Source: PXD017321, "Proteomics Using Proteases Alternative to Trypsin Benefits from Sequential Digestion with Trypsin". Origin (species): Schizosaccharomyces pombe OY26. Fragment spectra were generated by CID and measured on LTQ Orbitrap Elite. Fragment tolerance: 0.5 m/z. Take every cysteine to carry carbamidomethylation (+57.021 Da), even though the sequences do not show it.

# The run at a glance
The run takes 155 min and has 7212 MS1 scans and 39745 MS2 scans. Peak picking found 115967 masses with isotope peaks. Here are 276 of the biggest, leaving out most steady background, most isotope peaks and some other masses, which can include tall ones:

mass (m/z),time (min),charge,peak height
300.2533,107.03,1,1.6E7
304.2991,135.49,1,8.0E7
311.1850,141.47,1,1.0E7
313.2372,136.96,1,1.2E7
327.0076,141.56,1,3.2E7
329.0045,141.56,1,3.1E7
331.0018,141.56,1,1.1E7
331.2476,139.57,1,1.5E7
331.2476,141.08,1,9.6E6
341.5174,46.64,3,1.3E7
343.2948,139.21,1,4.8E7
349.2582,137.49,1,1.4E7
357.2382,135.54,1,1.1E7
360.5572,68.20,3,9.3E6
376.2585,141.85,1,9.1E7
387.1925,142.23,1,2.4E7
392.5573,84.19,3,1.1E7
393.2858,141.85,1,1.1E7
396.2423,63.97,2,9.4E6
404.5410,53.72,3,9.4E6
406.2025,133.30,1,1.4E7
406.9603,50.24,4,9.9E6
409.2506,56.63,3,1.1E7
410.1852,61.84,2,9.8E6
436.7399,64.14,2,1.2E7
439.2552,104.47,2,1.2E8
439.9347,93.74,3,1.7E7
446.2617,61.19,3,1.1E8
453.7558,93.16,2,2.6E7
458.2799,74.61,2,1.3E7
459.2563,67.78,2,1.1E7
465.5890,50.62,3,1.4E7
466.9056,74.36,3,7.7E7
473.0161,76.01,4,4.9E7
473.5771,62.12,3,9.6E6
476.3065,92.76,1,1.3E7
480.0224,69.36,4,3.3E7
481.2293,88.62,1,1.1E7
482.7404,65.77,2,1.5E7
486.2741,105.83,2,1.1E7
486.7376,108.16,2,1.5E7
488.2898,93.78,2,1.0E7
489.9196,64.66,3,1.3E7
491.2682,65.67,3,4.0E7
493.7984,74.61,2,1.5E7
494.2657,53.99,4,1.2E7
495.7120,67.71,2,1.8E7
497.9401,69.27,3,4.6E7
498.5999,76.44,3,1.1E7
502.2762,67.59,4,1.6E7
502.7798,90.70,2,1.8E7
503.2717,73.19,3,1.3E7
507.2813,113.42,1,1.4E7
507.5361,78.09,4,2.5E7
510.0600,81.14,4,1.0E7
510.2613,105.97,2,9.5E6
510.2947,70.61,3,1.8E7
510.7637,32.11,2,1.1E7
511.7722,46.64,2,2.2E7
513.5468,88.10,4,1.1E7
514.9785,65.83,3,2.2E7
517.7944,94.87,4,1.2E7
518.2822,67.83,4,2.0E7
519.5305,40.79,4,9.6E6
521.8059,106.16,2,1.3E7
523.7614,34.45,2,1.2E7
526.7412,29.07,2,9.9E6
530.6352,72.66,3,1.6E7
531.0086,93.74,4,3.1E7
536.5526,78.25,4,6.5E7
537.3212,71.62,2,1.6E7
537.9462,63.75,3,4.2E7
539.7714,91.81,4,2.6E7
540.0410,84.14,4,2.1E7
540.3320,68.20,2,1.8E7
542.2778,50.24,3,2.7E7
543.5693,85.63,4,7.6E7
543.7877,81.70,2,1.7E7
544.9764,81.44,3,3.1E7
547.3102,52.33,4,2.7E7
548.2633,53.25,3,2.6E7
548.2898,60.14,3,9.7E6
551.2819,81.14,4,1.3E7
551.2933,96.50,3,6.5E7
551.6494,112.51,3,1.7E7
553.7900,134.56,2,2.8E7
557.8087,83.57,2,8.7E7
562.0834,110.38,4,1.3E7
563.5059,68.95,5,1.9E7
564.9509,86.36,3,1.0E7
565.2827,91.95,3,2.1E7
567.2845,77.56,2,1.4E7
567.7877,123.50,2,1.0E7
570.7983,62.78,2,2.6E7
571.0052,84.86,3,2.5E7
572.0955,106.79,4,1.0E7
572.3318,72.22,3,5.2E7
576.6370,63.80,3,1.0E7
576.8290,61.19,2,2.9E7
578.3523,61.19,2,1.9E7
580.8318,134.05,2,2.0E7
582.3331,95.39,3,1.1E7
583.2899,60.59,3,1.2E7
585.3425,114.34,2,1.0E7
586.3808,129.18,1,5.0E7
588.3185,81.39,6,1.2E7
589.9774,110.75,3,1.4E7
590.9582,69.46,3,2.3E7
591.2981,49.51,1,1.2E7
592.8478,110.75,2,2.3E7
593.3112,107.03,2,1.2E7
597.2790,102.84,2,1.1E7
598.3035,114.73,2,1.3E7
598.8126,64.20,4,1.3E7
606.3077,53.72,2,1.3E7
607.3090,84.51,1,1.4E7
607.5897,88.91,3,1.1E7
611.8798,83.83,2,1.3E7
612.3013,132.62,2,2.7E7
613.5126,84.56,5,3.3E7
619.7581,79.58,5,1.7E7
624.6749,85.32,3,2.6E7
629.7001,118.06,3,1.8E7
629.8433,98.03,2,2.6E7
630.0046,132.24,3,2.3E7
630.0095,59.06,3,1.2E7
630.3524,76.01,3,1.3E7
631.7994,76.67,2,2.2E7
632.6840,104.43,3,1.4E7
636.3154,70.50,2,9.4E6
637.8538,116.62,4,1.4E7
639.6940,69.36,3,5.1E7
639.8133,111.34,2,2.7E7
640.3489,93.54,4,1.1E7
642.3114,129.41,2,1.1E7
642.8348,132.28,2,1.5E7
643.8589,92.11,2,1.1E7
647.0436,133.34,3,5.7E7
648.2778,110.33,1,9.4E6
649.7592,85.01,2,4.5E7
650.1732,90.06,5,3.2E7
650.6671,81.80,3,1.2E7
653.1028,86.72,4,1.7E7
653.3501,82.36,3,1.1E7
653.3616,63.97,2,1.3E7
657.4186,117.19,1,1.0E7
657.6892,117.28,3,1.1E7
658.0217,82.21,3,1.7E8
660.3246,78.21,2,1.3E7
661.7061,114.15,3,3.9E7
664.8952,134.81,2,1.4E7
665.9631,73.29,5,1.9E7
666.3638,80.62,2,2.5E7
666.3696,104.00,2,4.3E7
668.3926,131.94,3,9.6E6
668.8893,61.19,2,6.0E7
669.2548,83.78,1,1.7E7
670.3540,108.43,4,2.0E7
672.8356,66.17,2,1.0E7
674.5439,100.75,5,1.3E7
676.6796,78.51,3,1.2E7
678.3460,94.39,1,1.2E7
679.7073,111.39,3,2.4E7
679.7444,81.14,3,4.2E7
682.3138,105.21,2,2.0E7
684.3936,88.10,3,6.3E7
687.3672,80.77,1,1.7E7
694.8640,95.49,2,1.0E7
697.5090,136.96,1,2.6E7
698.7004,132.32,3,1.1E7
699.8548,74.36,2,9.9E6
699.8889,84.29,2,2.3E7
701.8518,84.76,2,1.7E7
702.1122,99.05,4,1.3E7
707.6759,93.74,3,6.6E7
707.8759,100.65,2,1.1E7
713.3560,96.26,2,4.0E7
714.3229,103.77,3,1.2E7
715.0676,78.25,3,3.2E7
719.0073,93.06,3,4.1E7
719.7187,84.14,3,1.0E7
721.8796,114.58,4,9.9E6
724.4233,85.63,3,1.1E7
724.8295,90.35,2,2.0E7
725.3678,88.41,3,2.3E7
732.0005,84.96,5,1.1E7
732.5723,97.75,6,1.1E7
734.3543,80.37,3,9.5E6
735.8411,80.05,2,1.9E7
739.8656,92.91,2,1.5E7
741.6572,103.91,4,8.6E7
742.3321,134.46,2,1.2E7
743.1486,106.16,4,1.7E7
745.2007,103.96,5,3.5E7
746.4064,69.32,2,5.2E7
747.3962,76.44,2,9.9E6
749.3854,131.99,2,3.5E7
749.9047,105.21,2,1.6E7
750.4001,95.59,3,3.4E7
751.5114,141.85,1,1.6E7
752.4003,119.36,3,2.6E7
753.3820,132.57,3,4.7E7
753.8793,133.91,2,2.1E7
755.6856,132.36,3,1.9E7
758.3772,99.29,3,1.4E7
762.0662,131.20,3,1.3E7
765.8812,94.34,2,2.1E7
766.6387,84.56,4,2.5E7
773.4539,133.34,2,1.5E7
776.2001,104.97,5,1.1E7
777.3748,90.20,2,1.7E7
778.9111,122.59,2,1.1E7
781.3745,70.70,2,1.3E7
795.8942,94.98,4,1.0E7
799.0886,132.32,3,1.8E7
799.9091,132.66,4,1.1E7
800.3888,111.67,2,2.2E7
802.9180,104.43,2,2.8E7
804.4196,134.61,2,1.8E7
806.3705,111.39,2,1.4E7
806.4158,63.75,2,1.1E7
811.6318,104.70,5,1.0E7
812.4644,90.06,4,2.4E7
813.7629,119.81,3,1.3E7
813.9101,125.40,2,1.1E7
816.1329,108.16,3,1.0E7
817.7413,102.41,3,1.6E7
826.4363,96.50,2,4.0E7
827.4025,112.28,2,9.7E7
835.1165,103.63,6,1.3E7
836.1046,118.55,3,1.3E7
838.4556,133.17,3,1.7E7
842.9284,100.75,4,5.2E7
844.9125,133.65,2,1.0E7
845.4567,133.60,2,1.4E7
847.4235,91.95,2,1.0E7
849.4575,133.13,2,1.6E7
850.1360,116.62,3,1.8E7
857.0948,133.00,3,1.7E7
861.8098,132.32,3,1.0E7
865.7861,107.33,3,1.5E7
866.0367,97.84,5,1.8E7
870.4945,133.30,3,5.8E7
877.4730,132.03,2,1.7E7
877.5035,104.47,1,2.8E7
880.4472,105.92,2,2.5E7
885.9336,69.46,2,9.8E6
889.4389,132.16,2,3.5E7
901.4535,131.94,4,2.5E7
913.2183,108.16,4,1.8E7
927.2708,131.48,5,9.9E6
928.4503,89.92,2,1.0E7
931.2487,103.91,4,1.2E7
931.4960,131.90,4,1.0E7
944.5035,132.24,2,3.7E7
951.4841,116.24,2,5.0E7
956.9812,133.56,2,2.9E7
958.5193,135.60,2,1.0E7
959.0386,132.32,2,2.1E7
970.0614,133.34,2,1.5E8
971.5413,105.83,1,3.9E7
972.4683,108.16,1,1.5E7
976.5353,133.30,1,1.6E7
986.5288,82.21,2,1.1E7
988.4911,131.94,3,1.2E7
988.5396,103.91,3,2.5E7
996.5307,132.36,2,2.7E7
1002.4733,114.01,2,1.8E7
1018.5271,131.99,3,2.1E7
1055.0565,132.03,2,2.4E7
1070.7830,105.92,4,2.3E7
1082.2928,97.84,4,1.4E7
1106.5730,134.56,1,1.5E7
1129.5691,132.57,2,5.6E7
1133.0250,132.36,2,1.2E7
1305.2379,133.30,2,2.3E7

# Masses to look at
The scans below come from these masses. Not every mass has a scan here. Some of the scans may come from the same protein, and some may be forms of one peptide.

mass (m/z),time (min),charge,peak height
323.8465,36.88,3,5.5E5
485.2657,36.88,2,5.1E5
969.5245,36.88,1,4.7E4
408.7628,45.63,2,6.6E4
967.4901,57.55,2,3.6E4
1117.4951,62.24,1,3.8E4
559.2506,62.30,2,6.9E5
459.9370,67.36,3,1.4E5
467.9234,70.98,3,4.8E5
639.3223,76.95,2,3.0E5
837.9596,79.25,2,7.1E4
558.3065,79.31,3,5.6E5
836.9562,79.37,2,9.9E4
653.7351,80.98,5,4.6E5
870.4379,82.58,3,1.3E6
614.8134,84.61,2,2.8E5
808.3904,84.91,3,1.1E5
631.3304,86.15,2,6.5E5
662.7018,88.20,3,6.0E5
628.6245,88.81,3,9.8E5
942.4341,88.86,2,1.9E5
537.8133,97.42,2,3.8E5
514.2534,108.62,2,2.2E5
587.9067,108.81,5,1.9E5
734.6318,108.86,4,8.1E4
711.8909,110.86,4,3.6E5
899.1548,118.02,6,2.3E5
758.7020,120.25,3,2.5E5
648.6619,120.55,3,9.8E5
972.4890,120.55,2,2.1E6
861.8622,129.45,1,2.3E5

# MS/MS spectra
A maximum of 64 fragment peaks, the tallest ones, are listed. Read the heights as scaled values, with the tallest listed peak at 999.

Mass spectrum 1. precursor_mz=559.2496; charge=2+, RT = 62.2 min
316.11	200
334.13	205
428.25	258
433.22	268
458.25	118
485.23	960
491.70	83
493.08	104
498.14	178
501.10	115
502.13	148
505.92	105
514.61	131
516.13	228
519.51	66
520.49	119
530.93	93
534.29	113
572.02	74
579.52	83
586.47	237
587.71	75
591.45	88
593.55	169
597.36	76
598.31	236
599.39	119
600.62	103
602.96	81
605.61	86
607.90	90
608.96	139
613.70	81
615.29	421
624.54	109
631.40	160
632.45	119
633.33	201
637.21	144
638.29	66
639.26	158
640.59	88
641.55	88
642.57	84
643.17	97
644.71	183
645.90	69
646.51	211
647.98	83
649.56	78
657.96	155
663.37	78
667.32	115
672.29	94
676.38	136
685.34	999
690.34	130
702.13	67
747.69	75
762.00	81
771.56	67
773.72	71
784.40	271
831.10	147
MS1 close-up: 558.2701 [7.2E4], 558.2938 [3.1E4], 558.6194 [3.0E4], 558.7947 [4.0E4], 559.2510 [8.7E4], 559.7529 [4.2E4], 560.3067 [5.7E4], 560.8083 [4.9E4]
Best candidate: DSMVSIGGGSAH
Confidence: firm
From: Alcohol dehydrogenase 4 (adh4, Q09669)
Fragment annotation: b3-H2O = 316.11, b3 = 334.13, y5 = 428.25, b4 = 433.22, y6 = 485.23, y7 = 598.31, y7 13C = 599.39, b6-H2O = 615.29, b6 = 633.33, y8-H2O = 667.32, b7-H2O = 672.29, y8 = 685.34, b7 = 690.34, y9 = 784.40

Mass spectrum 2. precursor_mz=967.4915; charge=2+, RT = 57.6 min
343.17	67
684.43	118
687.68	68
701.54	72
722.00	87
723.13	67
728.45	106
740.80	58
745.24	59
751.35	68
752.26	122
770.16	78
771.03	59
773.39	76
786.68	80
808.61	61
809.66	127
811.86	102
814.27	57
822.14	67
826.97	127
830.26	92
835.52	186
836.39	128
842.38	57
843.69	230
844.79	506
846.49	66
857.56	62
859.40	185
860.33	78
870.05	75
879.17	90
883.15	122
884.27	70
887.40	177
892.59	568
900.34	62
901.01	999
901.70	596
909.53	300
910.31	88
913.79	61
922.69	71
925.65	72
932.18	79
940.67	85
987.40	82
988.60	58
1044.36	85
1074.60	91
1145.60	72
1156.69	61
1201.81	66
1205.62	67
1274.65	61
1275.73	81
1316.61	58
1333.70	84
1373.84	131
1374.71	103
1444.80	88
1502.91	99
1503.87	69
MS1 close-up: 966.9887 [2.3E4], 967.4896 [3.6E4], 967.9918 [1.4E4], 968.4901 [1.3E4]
Best candidate: DNLEKKMKGTEVENALN with an M+1 precursor
Confidence: firm
From: Ubiquitin carboxyl-terminal hydrolase 15 (ubp15, Q9UTT1)
Fragment annotation: b3 = 343.17, b6 = 728.45, b13(2+) = 752.26, b7-NH3 = 842.38, y15-H2O(2+) = 843.69, b15(2+) = 844.79, b7 = 859.40, b7 13C = 860.33, b16(2+) = 901.01, y16(2+) = 909.53, b8 = 987.40, b9 = 1044.36, y10 = 1074.60, b10 = 1145.60, y11 = 1205.62, b11 = 1274.65, y12-NH3 = 1316.61, y12 = 1333.70, b12 = 1373.84, b12 13C = 1374.71, y13-NH3 = 1444.80, b13 = 1502.91, b13 13C = 1503.87

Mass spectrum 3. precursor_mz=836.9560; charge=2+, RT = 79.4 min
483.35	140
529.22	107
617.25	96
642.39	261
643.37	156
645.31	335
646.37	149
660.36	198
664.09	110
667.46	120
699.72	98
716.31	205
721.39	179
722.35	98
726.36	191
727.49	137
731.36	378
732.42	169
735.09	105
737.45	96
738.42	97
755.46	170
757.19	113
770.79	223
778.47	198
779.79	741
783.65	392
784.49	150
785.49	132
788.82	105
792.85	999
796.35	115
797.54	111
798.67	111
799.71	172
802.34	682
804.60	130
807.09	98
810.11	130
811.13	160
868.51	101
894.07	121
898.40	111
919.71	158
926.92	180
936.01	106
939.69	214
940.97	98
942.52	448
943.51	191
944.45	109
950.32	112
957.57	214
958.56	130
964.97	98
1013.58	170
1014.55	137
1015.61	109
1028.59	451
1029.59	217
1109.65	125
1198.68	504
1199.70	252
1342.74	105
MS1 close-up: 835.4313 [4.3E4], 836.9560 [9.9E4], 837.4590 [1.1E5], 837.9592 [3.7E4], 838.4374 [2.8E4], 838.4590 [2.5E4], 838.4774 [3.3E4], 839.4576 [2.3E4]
Best candidate: DCAKGIALLATNGGKIA
Confidence: firm
From: Alcohol dehydrogenase 4 (adh4, Q09669)
Fragment annotation: a6 = 617.25, y7-H2O = 642.39, b6 = 645.31, b6 13C = 646.37, y7 = 660.36, y14(2+) = 664.09, b7 = 716.31, y8 = 731.36, y8 13C = 732.42, y16(2+) = 779.79, b9 = 942.52, b9 13C = 943.51, y10 = 957.57, y10 13C = 958.56, b10 = 1013.58, b10 13C = 1014.55, y11 = 1028.59, y11 13C = 1029.59, y13 = 1198.68, y13 13C = 1199.70, b14 = 1342.74

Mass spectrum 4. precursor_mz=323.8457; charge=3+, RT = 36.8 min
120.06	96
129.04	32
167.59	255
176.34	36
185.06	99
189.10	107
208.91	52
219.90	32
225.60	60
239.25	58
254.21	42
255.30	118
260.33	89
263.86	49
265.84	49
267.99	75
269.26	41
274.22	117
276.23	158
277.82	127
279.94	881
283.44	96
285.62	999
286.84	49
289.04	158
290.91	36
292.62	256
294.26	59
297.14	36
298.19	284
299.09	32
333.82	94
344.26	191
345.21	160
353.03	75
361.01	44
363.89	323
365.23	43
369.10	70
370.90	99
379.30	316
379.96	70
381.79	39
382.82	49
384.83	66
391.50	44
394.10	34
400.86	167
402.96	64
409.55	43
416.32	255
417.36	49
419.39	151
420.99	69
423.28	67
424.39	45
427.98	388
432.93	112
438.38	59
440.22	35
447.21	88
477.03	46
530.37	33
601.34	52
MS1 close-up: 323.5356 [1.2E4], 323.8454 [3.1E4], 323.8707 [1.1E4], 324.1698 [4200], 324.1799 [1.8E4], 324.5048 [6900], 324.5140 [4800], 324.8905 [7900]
Best candidate: DPRANARLG
Confidence: firm
From: Alcohol dehydrogenase 4 (adh4, Q09669)
Fragment annotation: a2 or b3(2+) = 185.06, y2 = 189.10, b5(2+) = 277.82, y8(3+) = 285.62, b3 = 369.10, y7(2+) = 379.30, y4 = 416.32, y4 13C = 417.36, y8(2+) = 427.98, b4 = 440.22, y5 = 530.37, y6 = 601.34

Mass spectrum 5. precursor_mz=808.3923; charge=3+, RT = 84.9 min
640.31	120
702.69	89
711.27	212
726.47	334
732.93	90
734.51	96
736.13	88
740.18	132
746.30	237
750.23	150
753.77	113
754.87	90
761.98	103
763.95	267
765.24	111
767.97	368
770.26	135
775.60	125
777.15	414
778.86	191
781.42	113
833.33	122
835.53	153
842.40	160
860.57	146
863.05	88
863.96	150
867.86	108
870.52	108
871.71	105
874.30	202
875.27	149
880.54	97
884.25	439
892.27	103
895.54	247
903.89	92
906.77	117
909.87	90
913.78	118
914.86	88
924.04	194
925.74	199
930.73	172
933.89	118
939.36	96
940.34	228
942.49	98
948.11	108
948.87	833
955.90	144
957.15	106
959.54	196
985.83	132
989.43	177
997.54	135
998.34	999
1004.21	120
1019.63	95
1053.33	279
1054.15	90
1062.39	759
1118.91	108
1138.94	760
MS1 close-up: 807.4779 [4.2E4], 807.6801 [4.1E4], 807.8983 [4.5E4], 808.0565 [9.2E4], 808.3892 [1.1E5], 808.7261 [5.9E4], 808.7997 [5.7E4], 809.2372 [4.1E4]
Best candidate: DAIQVETLTGDNKYYAEGHGLQ with an M+1 precursor
Confidence: fair
Other candidates: DAIQVETLTGDN[Deamidated]KYYAEGHGLQ [speculative]
Deamidation and a 13C precursor both add about 1 Da.
From: Ubiquitin carboxyl-terminal hydrolase 15 (ubp15, Q9UTT1)
Fragment annotation for the first candidate: y6 or y11(2+) = 640.31, y7 = 711.27, y13(2+) = 726.47, y14(2+) = 777.15, b8 = 870.52, y8 = 874.30, y16(2+) = 884.25, y17(2+) = 948.87, y18(2+) = 998.34, y19(2+) = 1062.39, b21(2+) = 1138.94

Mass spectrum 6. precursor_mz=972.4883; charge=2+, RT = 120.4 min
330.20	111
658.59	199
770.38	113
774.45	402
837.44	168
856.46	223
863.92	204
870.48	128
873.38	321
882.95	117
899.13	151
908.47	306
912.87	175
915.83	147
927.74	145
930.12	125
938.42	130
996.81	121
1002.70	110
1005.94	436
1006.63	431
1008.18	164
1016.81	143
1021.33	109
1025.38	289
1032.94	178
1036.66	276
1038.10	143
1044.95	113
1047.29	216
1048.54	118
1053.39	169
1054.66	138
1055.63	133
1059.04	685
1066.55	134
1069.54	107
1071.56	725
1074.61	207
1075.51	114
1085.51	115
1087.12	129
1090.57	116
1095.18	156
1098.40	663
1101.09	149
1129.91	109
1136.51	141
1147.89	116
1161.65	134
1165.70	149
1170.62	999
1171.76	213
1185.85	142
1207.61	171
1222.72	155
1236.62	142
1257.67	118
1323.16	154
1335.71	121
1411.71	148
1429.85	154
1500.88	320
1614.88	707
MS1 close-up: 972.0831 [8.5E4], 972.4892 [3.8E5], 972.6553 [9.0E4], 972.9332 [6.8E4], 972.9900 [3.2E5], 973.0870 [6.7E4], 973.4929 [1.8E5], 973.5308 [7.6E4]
Best candidate: DALTHAVEAYVSTAANPIT
Confidence: firm
From: Alcohol dehydrogenase 4 (adh4, Q09669)
Fragment annotation: y3 = 330.20, y8 = 774.45, b8 = 837.44, y9-NH3 or b17(2+) = 856.46, y9 = 873.38, b9 = 908.47, y10 = 1036.66, b10 = 1071.56, y11-NH3 = 1090.57, b11 = 1170.62, b11 13C = 1171.76, y12 = 1236.62, b12 = 1257.67, y13 = 1335.71, b14-H2O = 1411.71, b14 = 1429.85, b15 = 1500.88, b16 = 1614.88

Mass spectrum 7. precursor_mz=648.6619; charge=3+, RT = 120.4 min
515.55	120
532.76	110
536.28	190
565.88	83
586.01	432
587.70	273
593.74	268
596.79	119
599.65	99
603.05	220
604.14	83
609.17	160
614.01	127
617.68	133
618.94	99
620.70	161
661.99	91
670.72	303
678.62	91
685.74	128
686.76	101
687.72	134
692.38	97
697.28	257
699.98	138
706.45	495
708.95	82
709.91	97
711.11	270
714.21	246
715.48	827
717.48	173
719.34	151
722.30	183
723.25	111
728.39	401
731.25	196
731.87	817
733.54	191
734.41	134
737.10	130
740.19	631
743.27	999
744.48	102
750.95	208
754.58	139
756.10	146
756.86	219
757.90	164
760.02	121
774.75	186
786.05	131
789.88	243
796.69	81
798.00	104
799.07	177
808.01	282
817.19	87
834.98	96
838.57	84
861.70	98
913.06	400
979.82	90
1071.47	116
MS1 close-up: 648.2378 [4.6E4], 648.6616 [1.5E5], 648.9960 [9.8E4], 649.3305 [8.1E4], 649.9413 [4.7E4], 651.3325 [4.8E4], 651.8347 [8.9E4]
Best candidate: DALTHAVEAYVSTAANPIT
Confidence: firm
From: Alcohol dehydrogenase 4 (adh4, Q09669)
Fragment annotation: b10(2+) = 536.28, b11(2+) = 586.01, b6 = 609.17, b14-H2O(2+) = 706.45, b14(2+) = 715.48, b15(2+) = 750.95, b16(2+) = 808.01, b18(2+) = 913.06, b10 = 1071.47

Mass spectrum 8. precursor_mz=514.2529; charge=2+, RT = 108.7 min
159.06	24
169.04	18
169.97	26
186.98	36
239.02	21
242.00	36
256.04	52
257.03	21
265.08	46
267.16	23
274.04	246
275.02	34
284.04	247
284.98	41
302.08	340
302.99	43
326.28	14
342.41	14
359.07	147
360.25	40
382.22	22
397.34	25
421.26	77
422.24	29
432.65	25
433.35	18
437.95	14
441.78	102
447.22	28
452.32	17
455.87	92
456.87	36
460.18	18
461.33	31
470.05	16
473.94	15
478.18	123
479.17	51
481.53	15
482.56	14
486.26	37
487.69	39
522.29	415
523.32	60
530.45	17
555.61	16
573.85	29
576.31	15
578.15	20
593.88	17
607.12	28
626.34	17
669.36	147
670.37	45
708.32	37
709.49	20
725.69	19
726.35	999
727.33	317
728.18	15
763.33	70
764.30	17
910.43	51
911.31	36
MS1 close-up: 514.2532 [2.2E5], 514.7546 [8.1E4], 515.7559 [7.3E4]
Best candidate: DWGFTRFV
Confidence: firm
From: Ubiquitin carboxyl-terminal hydrolase 15 (ubp15, Q9UTT1)
Fragment annotation: imm(W) = 159.06, y2 = 265.08, a2 = 274.04, b2-H2O = 284.04, b2 = 302.08, b3 = 359.07, b3 13C = 360.25, y3 = 421.26, y3 13C = 422.24, b7(2+) = 455.87, a4 = 478.18, y4 = 522.29, y4 13C = 523.32, b5 = 607.12, y5 = 669.36, y5 13C = 670.37, y6-H2O = 708.32, y6-H2O 13C = 709.49, y6 = 726.35, y6 13C = 727.33, b6 = 763.33, b6 13C = 764.30, b7 = 910.43, b7 13C = 911.31

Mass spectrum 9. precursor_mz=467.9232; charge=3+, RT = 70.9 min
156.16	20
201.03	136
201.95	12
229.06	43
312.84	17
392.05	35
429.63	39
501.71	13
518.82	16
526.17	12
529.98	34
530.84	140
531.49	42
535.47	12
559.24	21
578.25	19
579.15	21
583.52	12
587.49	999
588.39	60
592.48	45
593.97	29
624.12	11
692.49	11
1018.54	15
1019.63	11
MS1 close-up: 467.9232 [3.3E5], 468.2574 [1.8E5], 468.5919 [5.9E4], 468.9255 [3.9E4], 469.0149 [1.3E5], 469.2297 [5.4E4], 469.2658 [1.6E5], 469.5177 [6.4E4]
Best candidate: DIICFEKKLVH
Confidence: good
From: Ubiquitin carboxyl-terminal hydrolase 15 (ubp15, Q9UTT1)
Fragment annotation: a2 = 201.03, b2 = 229.06, y9(3+) = 392.05, y10(3+) = 429.63, y8(2+) = 530.84, y9(2+) = 587.49

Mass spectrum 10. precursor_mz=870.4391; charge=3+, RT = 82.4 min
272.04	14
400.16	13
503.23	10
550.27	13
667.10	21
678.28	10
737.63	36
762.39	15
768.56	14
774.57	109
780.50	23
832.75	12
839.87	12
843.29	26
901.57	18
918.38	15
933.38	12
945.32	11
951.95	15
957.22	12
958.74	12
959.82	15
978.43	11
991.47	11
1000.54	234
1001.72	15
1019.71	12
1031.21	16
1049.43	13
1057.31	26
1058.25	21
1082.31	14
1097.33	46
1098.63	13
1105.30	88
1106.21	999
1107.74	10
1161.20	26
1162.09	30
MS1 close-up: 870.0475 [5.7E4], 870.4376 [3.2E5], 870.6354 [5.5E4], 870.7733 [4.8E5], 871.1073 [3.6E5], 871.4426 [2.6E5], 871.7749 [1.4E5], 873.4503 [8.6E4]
Best candidate: DGVQPNPTVGNVNQGLEIVKKENC
Confidence: good
From: Alcohol dehydrogenase 4 (adh4, Q09669)
Fragment annotation: y18(3+) = 667.10, y20(3+) = 737.63, y21(3+) = 780.50, y19(2+) = 1057.31, y20(2+) = 1105.30

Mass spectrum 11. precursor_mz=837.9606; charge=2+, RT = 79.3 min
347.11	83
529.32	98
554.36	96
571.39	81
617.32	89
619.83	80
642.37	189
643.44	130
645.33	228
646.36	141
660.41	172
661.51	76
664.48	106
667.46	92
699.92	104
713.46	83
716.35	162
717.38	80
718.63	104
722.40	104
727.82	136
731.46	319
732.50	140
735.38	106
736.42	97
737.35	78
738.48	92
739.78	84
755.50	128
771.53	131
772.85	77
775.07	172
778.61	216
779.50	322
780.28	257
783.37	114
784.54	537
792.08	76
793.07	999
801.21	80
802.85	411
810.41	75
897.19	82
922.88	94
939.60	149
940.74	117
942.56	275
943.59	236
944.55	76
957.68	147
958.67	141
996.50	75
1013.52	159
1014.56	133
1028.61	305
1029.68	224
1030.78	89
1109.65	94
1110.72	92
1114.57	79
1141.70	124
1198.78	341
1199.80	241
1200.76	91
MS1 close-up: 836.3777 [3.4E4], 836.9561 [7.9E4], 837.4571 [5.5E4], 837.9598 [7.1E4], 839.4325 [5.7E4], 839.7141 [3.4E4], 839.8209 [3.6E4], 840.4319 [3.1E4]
Best candidate: DCAKGIALLATNGGKIA with an M+2 precursor
Confidence: firm
From: Alcohol dehydrogenase 4 (adh4, Q09669)
Fragment annotation: b3 = 347.11, y12(2+) = 571.39, a6 = 617.32, y7-H2O = 642.37, b6 = 645.33, y7 = 660.41, y7 13C = 661.51, y8-H2O = 713.46, b7 = 716.35, b7 13C = 717.38, y8 = 731.46, y8 13C = 732.50, y16(2+) = 779.50, y10-H2O = 939.60, b9 = 942.56, y10 = 957.68, b10-NH3 = 996.50, b10 = 1013.52, y11 = 1028.61, y11 13C = 1029.68, b11 = 1114.57, y12 = 1141.70, y13 = 1198.78, y13 13C = 1199.80

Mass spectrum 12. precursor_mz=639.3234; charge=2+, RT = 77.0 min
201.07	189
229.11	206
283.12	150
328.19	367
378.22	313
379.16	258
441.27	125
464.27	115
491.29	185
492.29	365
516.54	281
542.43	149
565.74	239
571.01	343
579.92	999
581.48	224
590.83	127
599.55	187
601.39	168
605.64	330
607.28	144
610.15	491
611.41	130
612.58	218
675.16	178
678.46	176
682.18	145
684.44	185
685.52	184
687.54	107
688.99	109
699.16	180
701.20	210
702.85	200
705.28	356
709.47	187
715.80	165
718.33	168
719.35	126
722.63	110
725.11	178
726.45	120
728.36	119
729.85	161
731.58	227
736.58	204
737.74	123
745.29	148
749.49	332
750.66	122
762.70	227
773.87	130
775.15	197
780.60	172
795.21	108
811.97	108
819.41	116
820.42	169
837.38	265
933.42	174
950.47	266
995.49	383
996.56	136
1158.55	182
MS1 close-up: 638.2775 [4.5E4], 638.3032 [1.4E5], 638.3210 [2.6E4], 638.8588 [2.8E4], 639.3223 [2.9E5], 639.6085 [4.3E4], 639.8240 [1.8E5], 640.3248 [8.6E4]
Best candidate: DLVLTTHTNYT
Confidence: firm
From: Ubiquitin carboxyl-terminal hydrolase 15 (ubp15, Q9UTT1)
Fragment annotation: a2 = 201.07, b2 = 229.11, y2 = 283.12, b3 = 328.19, b4 = 441.27, b5 = 542.43, b10(2+) = 579.92, y6-H2O = 718.33, y7-H2O = 819.41, y7 = 837.38, y8-NH3 = 933.42, y8 = 950.47, b9 = 995.49, b9 13C = 996.56, b10 = 1158.55

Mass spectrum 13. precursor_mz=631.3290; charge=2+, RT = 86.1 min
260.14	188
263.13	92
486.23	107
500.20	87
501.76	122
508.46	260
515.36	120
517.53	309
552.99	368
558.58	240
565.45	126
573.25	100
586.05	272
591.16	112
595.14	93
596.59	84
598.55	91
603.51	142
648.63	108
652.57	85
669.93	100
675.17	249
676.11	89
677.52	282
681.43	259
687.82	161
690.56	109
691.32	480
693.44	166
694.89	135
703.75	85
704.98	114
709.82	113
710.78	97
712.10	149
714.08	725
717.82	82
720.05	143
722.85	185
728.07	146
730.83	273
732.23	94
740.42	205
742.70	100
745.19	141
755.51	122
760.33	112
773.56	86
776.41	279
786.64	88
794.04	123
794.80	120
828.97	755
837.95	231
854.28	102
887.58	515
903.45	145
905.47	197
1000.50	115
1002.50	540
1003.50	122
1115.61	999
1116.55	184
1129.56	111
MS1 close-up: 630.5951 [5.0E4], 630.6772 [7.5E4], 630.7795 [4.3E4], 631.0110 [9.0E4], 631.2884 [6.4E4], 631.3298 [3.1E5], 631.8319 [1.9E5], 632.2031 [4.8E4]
Best candidate: DIQEFNRVLQ
Confidence: firm
From: Ubiquitin carboxyl-terminal hydrolase 15 (ubp15, Q9UTT1)
Fragment annotation: y2 = 260.14, b4 = 486.23, y4 = 515.36, y8(2+) = 517.53, y6 = 776.41, b7 = 903.45, y7 = 905.47, b8 = 1002.50, b8 13C = 1003.50, b9 = 1115.61, b9 13C = 1116.55, y9-NH3 = 1129.56

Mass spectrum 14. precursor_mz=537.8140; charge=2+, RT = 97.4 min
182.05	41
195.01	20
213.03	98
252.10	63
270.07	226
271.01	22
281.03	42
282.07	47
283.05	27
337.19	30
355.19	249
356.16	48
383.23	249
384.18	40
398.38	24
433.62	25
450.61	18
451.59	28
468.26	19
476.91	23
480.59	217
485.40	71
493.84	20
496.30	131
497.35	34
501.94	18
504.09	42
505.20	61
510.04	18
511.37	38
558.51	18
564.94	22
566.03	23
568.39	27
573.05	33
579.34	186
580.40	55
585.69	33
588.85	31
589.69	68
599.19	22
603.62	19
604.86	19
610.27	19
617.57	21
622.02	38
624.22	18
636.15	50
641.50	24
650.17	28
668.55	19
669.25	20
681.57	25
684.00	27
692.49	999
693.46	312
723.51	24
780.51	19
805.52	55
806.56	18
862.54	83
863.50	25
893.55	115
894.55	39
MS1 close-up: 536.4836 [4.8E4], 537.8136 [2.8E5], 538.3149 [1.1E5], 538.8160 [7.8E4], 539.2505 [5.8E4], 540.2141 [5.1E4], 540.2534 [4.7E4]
Best candidate: DPGIIKVGLY
Confidence: firm
From: Alcohol dehydrogenase 4 (adh4, Q09669)
Fragment annotation: y1 = 182.05, b2 = 213.03, b3-H2O = 252.10, b3 = 270.07, a4 = 355.19, b4 = 383.23, b4 13C = 384.18, y9(2+) = 480.59, b5 = 496.30, b5 13C = 497.35, y5 = 579.34, y5 13C = 580.40, y6 = 692.49, y6 13C = 693.46, b7 = 723.51, b8 = 780.51, y7 = 805.52, y7 13C = 806.56, y8 = 862.54, y8 13C = 863.50, b9 = 893.55, b9 13C = 894.55

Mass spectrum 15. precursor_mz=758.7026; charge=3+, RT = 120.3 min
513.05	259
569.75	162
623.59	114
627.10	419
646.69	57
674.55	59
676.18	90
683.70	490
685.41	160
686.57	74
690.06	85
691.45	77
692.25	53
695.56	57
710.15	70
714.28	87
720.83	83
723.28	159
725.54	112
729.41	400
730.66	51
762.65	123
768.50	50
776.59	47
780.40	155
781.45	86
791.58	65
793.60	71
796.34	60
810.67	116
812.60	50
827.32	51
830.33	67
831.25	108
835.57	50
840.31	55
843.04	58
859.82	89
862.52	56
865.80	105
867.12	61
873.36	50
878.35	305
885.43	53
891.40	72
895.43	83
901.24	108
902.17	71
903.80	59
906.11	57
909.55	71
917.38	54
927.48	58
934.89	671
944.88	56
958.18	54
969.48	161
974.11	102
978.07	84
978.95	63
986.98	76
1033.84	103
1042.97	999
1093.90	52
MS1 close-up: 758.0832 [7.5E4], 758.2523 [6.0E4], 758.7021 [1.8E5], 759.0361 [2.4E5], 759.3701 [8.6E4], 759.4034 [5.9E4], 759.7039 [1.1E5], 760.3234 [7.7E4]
Best candidate: DRHEFPLEIDLEPYLSETA
Confidence: firm
From: Ubiquitin carboxyl-terminal hydrolase 15 (ubp15, Q9UTT1)
Fragment annotation: b8(2+) = 513.05, b9(2+) = 569.75, b15(3+) = 623.59, b10(2+) = 627.10, b11(2+) = 683.70, b5 = 685.41, b5 13C = 686.57, y18(3+) = 720.83, b18(3+) = 729.41, y7 = 780.40, y7 13C = 781.45, b14(2+) = 878.35, b7 = 895.43, y8 = 909.55, b15(2+) = 934.89, b16(2+) = 978.07, b17(2+) = 1042.97

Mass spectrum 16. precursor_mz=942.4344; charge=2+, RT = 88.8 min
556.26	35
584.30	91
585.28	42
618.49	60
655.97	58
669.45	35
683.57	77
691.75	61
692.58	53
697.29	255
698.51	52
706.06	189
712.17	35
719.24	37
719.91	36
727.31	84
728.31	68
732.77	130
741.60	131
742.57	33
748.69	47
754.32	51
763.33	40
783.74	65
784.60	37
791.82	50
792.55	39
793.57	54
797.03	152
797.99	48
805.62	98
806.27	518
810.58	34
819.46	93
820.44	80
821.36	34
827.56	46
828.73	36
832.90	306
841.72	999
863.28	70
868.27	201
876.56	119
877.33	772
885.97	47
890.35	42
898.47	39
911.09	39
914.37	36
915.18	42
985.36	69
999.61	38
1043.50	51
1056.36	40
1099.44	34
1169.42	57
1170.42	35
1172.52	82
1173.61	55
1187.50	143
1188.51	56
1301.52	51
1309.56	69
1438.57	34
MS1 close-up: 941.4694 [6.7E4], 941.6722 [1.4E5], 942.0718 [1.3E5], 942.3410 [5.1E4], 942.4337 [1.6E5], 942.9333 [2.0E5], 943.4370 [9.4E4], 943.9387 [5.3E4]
Best candidate: DIAFHLGCEEHTAEAAL
Confidence: firm
From: Alcohol dehydrogenase 4 (adh4, Q09669)
Fragment annotation: a5 = 556.26, b5 = 584.30, b5 13C = 585.28, a6 = 669.45, b6 = 697.29, b12(2+) = 706.06, b13(2+) = 741.60, b7 = 754.32, b14-H2O(2+) = 797.03, b14(2+) = 806.27, y15-H2O(2+) = 819.46, b15(2+) = 841.72, b16(2+) = 877.33, b8 = 914.37, b9 = 1043.50, y11-H2O = 1169.42, y11-H2O 13C = 1170.42, b10 = 1172.52, b10 13C = 1173.61, y11 = 1187.50, y11 13C = 1188.51, b11 = 1309.56

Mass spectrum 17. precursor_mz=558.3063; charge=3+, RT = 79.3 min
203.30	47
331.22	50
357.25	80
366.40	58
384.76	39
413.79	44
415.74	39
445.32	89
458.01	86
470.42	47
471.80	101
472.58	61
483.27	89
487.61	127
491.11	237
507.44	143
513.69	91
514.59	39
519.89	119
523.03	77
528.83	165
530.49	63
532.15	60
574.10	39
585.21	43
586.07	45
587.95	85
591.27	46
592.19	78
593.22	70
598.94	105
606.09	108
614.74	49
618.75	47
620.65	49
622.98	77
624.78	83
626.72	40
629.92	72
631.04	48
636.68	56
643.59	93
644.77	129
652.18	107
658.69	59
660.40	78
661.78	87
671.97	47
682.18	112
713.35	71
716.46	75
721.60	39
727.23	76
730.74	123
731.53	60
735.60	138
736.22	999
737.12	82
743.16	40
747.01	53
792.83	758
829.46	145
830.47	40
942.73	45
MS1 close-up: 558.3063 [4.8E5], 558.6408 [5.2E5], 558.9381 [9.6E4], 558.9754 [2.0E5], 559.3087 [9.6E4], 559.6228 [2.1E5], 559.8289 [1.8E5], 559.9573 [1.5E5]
Best candidate: DCAKGIALLATNGGKIA
Confidence: firm
From: Alcohol dehydrogenase 4 (adh4, Q09669)
Fragment annotation: y2 = 203.30, y3 = 331.22, y8-H2O(2+) = 357.25, y8(2+) = 366.40, y5 = 445.32, b9(2+) = 471.80, b15(3+) = 491.11, b10(2+) = 507.44, b16(3+) = 528.83, b5 = 532.15, b12-H2O(2+) = 606.09, b13(2+) = 643.59, y7 = 660.40, b14(2+) = 671.97, b7 = 716.46, b15(2+) = 736.22, b16(2+) = 792.83, b8 = 829.46, b8 13C = 830.47

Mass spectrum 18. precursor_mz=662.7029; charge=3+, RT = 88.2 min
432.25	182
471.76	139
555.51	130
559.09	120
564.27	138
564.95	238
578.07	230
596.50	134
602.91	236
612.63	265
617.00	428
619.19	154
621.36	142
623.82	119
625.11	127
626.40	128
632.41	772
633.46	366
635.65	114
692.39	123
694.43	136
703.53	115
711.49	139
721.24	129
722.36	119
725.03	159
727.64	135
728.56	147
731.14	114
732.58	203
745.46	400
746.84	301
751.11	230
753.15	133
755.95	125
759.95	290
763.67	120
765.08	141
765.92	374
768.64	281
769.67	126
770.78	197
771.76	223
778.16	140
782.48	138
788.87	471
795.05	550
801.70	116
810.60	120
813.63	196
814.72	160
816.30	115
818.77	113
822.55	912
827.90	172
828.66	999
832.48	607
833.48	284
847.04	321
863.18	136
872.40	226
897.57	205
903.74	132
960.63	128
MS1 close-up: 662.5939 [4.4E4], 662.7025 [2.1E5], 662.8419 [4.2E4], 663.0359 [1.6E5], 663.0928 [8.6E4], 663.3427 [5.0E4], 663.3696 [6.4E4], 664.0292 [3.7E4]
Best candidate: DKVKALLEEQSITVHLY
Confidence: firm
From: Alcohol dehydrogenase 4 (adh4, Q09669)
Fragment annotation: y3 = 432.25, b10(2+) = 578.07, b11(2+) = 621.36, y5 = 632.41, y5 13C = 633.46, b13(2+) = 728.56, y6 = 745.46, b14(2+) = 778.16, y14(2+) = 822.55, y7 = 832.48, y7 13C = 833.48, b8 = 897.57, y8 = 960.63

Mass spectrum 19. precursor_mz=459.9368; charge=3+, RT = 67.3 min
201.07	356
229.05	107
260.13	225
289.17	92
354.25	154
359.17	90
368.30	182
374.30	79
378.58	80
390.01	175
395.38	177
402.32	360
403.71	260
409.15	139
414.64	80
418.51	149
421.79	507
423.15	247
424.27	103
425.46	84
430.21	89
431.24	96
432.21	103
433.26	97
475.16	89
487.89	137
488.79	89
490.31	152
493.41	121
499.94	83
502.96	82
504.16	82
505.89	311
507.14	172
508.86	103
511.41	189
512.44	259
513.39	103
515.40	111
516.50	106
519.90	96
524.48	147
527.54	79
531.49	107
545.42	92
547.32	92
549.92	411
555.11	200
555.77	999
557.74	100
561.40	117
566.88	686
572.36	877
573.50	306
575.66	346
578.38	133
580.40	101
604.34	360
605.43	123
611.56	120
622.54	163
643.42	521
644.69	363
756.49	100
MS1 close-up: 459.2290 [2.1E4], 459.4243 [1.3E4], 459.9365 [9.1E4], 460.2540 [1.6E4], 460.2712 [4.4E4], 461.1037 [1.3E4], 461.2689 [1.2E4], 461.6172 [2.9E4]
Best candidate: DLQKHLAGLLNR
Confidence: firm
From: Ubiquitin carboxyl-terminal hydrolase 15 (ubp15, Q9UTT1)
Fragment annotation: a2 = 201.07, b2 = 229.05, y2 = 289.17, b6(2+) = 368.30, y3 = 402.32, b7(2+) = 403.71, y11(3+) = 421.79, b8(2+) = 432.21, y9(2+) = 511.41, y4 = 515.40, b10(2+) = 545.42, y5 = 572.36, y5 13C = 573.50, y10(2+) = 575.66, b5-H2O = 604.34, b5-H2O 13C = 605.43, y6 = 643.42, y7 = 756.49

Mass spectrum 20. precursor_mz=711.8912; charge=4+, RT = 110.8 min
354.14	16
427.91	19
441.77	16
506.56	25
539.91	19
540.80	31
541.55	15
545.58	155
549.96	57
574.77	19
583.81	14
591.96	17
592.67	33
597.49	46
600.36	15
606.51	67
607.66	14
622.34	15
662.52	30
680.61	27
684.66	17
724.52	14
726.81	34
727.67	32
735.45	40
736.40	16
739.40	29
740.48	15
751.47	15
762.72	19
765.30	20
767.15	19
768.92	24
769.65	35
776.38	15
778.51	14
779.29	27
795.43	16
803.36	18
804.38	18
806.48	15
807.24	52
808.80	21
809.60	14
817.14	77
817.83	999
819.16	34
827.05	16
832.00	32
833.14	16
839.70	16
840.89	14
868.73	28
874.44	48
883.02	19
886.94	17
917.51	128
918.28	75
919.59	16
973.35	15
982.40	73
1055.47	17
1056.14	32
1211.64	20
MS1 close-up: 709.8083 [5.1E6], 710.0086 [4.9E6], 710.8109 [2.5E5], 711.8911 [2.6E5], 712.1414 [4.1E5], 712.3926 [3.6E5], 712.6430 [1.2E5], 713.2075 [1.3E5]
Best candidate: DAHKGIIFESLPNVLQLQLKRFDY
Confidence: firm
From: Ubiquitin carboxyl-terminal hydrolase 15 (ubp15, Q9UTT1)
Fragment annotation: y13(3+) = 545.58, b10(2+) = 549.96, y10(2+) = 662.52, b7 = 735.45, b7 13C = 736.40, y12(2+) = 768.92, y13(2+) or b15(2+) = 817.83, y15(2+) = 917.51, b11 = 1211.64

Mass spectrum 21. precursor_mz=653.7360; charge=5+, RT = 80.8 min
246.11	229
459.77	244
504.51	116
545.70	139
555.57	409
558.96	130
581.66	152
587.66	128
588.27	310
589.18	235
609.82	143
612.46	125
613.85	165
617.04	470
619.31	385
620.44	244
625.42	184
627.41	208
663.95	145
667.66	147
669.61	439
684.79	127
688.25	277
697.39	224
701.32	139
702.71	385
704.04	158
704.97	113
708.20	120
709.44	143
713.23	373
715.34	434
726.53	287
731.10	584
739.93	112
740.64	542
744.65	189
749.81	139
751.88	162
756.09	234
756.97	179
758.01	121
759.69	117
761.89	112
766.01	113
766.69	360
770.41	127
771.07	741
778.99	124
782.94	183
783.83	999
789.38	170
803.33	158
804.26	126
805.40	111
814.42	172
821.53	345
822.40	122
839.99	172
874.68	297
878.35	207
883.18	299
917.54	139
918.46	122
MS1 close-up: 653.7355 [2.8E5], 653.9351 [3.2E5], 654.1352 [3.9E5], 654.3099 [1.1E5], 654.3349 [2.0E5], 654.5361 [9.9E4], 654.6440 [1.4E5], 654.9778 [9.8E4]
Best candidate: DACAVKCIELVNKYLKRAVDNGKDEEAR
Confidence: firm
From: Alcohol dehydrogenase 4 (adh4, Q09669)
Fragment annotation: y2 = 246.11, b8(2+) or y8(2+) = 459.77, y5 = 619.31, y17(3+) = 669.61, y18(3+) = 702.71

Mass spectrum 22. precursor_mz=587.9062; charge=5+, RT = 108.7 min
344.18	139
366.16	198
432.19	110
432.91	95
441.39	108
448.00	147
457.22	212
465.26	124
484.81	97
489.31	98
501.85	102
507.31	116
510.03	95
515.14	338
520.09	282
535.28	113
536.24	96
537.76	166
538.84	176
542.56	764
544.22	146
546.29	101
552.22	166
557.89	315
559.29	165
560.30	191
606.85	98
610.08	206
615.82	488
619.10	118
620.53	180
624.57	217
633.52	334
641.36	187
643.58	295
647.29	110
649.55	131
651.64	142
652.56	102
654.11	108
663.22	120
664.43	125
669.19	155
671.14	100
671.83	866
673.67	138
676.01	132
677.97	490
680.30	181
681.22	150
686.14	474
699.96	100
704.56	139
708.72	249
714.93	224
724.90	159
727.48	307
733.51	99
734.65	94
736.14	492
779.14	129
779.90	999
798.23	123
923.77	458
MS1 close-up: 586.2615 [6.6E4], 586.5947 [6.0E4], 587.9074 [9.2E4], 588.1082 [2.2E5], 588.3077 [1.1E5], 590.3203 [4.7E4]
Best candidate: DLHVSKNSPISSLSEWIREHLKWSS
Confidence: firm
From: Ubiquitin carboxyl-terminal hydrolase 15 (ubp15, Q9UTT1)
Fragment annotation: b3 = 366.16, b8(2+) = 441.39, b4 = 465.26, y4 = 507.31, b10(2+) = 546.29, b5 = 552.22, y13(3+) = 557.89, y15(3+) = 615.82, b12(2+) = 633.52, b6 = 680.30, b19(3+) = 727.48, b14(2+) = 733.51, y11(2+) = 736.14, b15(2+) = 798.23

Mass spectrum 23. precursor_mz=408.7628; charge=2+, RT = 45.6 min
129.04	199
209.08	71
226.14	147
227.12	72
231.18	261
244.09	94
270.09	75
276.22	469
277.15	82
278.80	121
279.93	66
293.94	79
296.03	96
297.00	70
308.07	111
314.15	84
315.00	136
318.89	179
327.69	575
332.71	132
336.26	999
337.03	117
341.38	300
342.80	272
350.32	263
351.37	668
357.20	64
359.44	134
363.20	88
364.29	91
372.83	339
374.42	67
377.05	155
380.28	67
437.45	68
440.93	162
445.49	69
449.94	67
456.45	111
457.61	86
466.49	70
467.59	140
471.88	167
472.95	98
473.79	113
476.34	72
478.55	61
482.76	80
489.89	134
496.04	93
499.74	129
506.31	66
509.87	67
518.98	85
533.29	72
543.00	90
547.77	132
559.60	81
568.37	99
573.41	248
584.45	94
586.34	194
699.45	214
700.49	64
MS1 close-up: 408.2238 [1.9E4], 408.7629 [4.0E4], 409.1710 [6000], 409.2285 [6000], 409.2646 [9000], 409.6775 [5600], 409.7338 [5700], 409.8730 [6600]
Best candidate: DKKTILV
Confidence: tentative
Other candidates: KDTKILV [tentative]
More than one peptide fits the precursor and some of the fragments.
From: Ubiquitin carboxyl-terminal hydrolase 15 (ubp15, Q9UTT1), if the peptide is right
Fragment annotation for the first candidate: b2-H2O = 226.14, y2 = 231.18, b2 = 244.09, y6(2+) = 351.37, b5-H2O = 568.37, y5 = 573.41, b5 = 586.34, b6 = 699.45, b6 13C = 700.49

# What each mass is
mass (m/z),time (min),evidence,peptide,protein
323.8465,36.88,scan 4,DPRANARLG,adh4
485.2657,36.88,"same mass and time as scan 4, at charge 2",DPRANARLG,adh4
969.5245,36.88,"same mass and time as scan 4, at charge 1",DPRANARLG,adh4
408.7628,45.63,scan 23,DKKTILV (uncertain),"ubp15, if the peptide is right"
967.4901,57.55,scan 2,DNLEKKMKGTEVENALN with an M+1 precursor,ubp15
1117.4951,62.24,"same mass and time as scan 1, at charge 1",DSMVSIGGGSAH,adh4
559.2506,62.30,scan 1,DSMVSIGGGSAH,adh4
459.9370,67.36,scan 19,DLQKHLAGLLNR,ubp15
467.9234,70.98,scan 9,DIICFEKKLVH,ubp15
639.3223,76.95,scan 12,DLVLTTHTNYT,ubp15
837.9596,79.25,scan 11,DCAKGIALLATNGGKIA with an M+2 precursor,adh4
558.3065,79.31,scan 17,DCAKGIALLATNGGKIA,adh4
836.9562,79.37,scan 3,DCAKGIALLATNGGKIA,adh4
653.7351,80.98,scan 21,DACAVKCIELVNKYLKRAVDNGKDEEAR,adh4
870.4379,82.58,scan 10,DGVQPNPTVGNVNQGLEIVKKENC,adh4
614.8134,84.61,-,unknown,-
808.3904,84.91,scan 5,DAIQVETLTGDNKYYAEGHGLQ with an M+1 precursor (uncertain),ubp15
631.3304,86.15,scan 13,DIQEFNRVLQ,ubp15
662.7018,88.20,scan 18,DKVKALLEEQSITVHLY,adh4
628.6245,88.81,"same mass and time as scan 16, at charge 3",DIAFHLGCEEHTAEAAL,adh4
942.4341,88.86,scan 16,DIAFHLGCEEHTAEAAL,adh4
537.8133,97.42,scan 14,DPGIIKVGLY,adh4
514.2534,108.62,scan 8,DWGFTRFV,ubp15
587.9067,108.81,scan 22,DLHVSKNSPISSLSEWIREHLKWSS,ubp15
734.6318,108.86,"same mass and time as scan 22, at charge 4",DLHVSKNSPISSLSEWIREHLKWSS,ubp15
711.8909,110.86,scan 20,DAHKGIIFESLPNVLQLQLKRFDY,ubp15
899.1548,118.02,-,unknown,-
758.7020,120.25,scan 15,DRHEFPLEIDLEPYLSETA,ubp15
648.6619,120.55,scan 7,DALTHAVEAYVSTAANPIT,adh4
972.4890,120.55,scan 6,DALTHAVEAYVSTAANPIT,adh4
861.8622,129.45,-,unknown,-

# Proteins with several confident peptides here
- Scans 1, 3, 4, 6, 7, 10, 11, 14, 16, 17, 18 and 21: 9 peptides of Alcohol dehydrogenase 4 (adh4, Q09669). These scans cover residues 82-161, 237-283 and 338-363 of its 422 residues.
- Scans 2, 5, 8, 9, 12, 13, 15, 19, 20 and 22: 10 peptides of Ubiquitin carboxyl-terminal hydrolase 15 (ubp15, Q9UTT1). These scans cover residues 169-176, 311-337, 382-427, 439-457, 632-643, 734-758, 791-801 and 843-853 of its 1129 residues. Scan 23 may belong here too.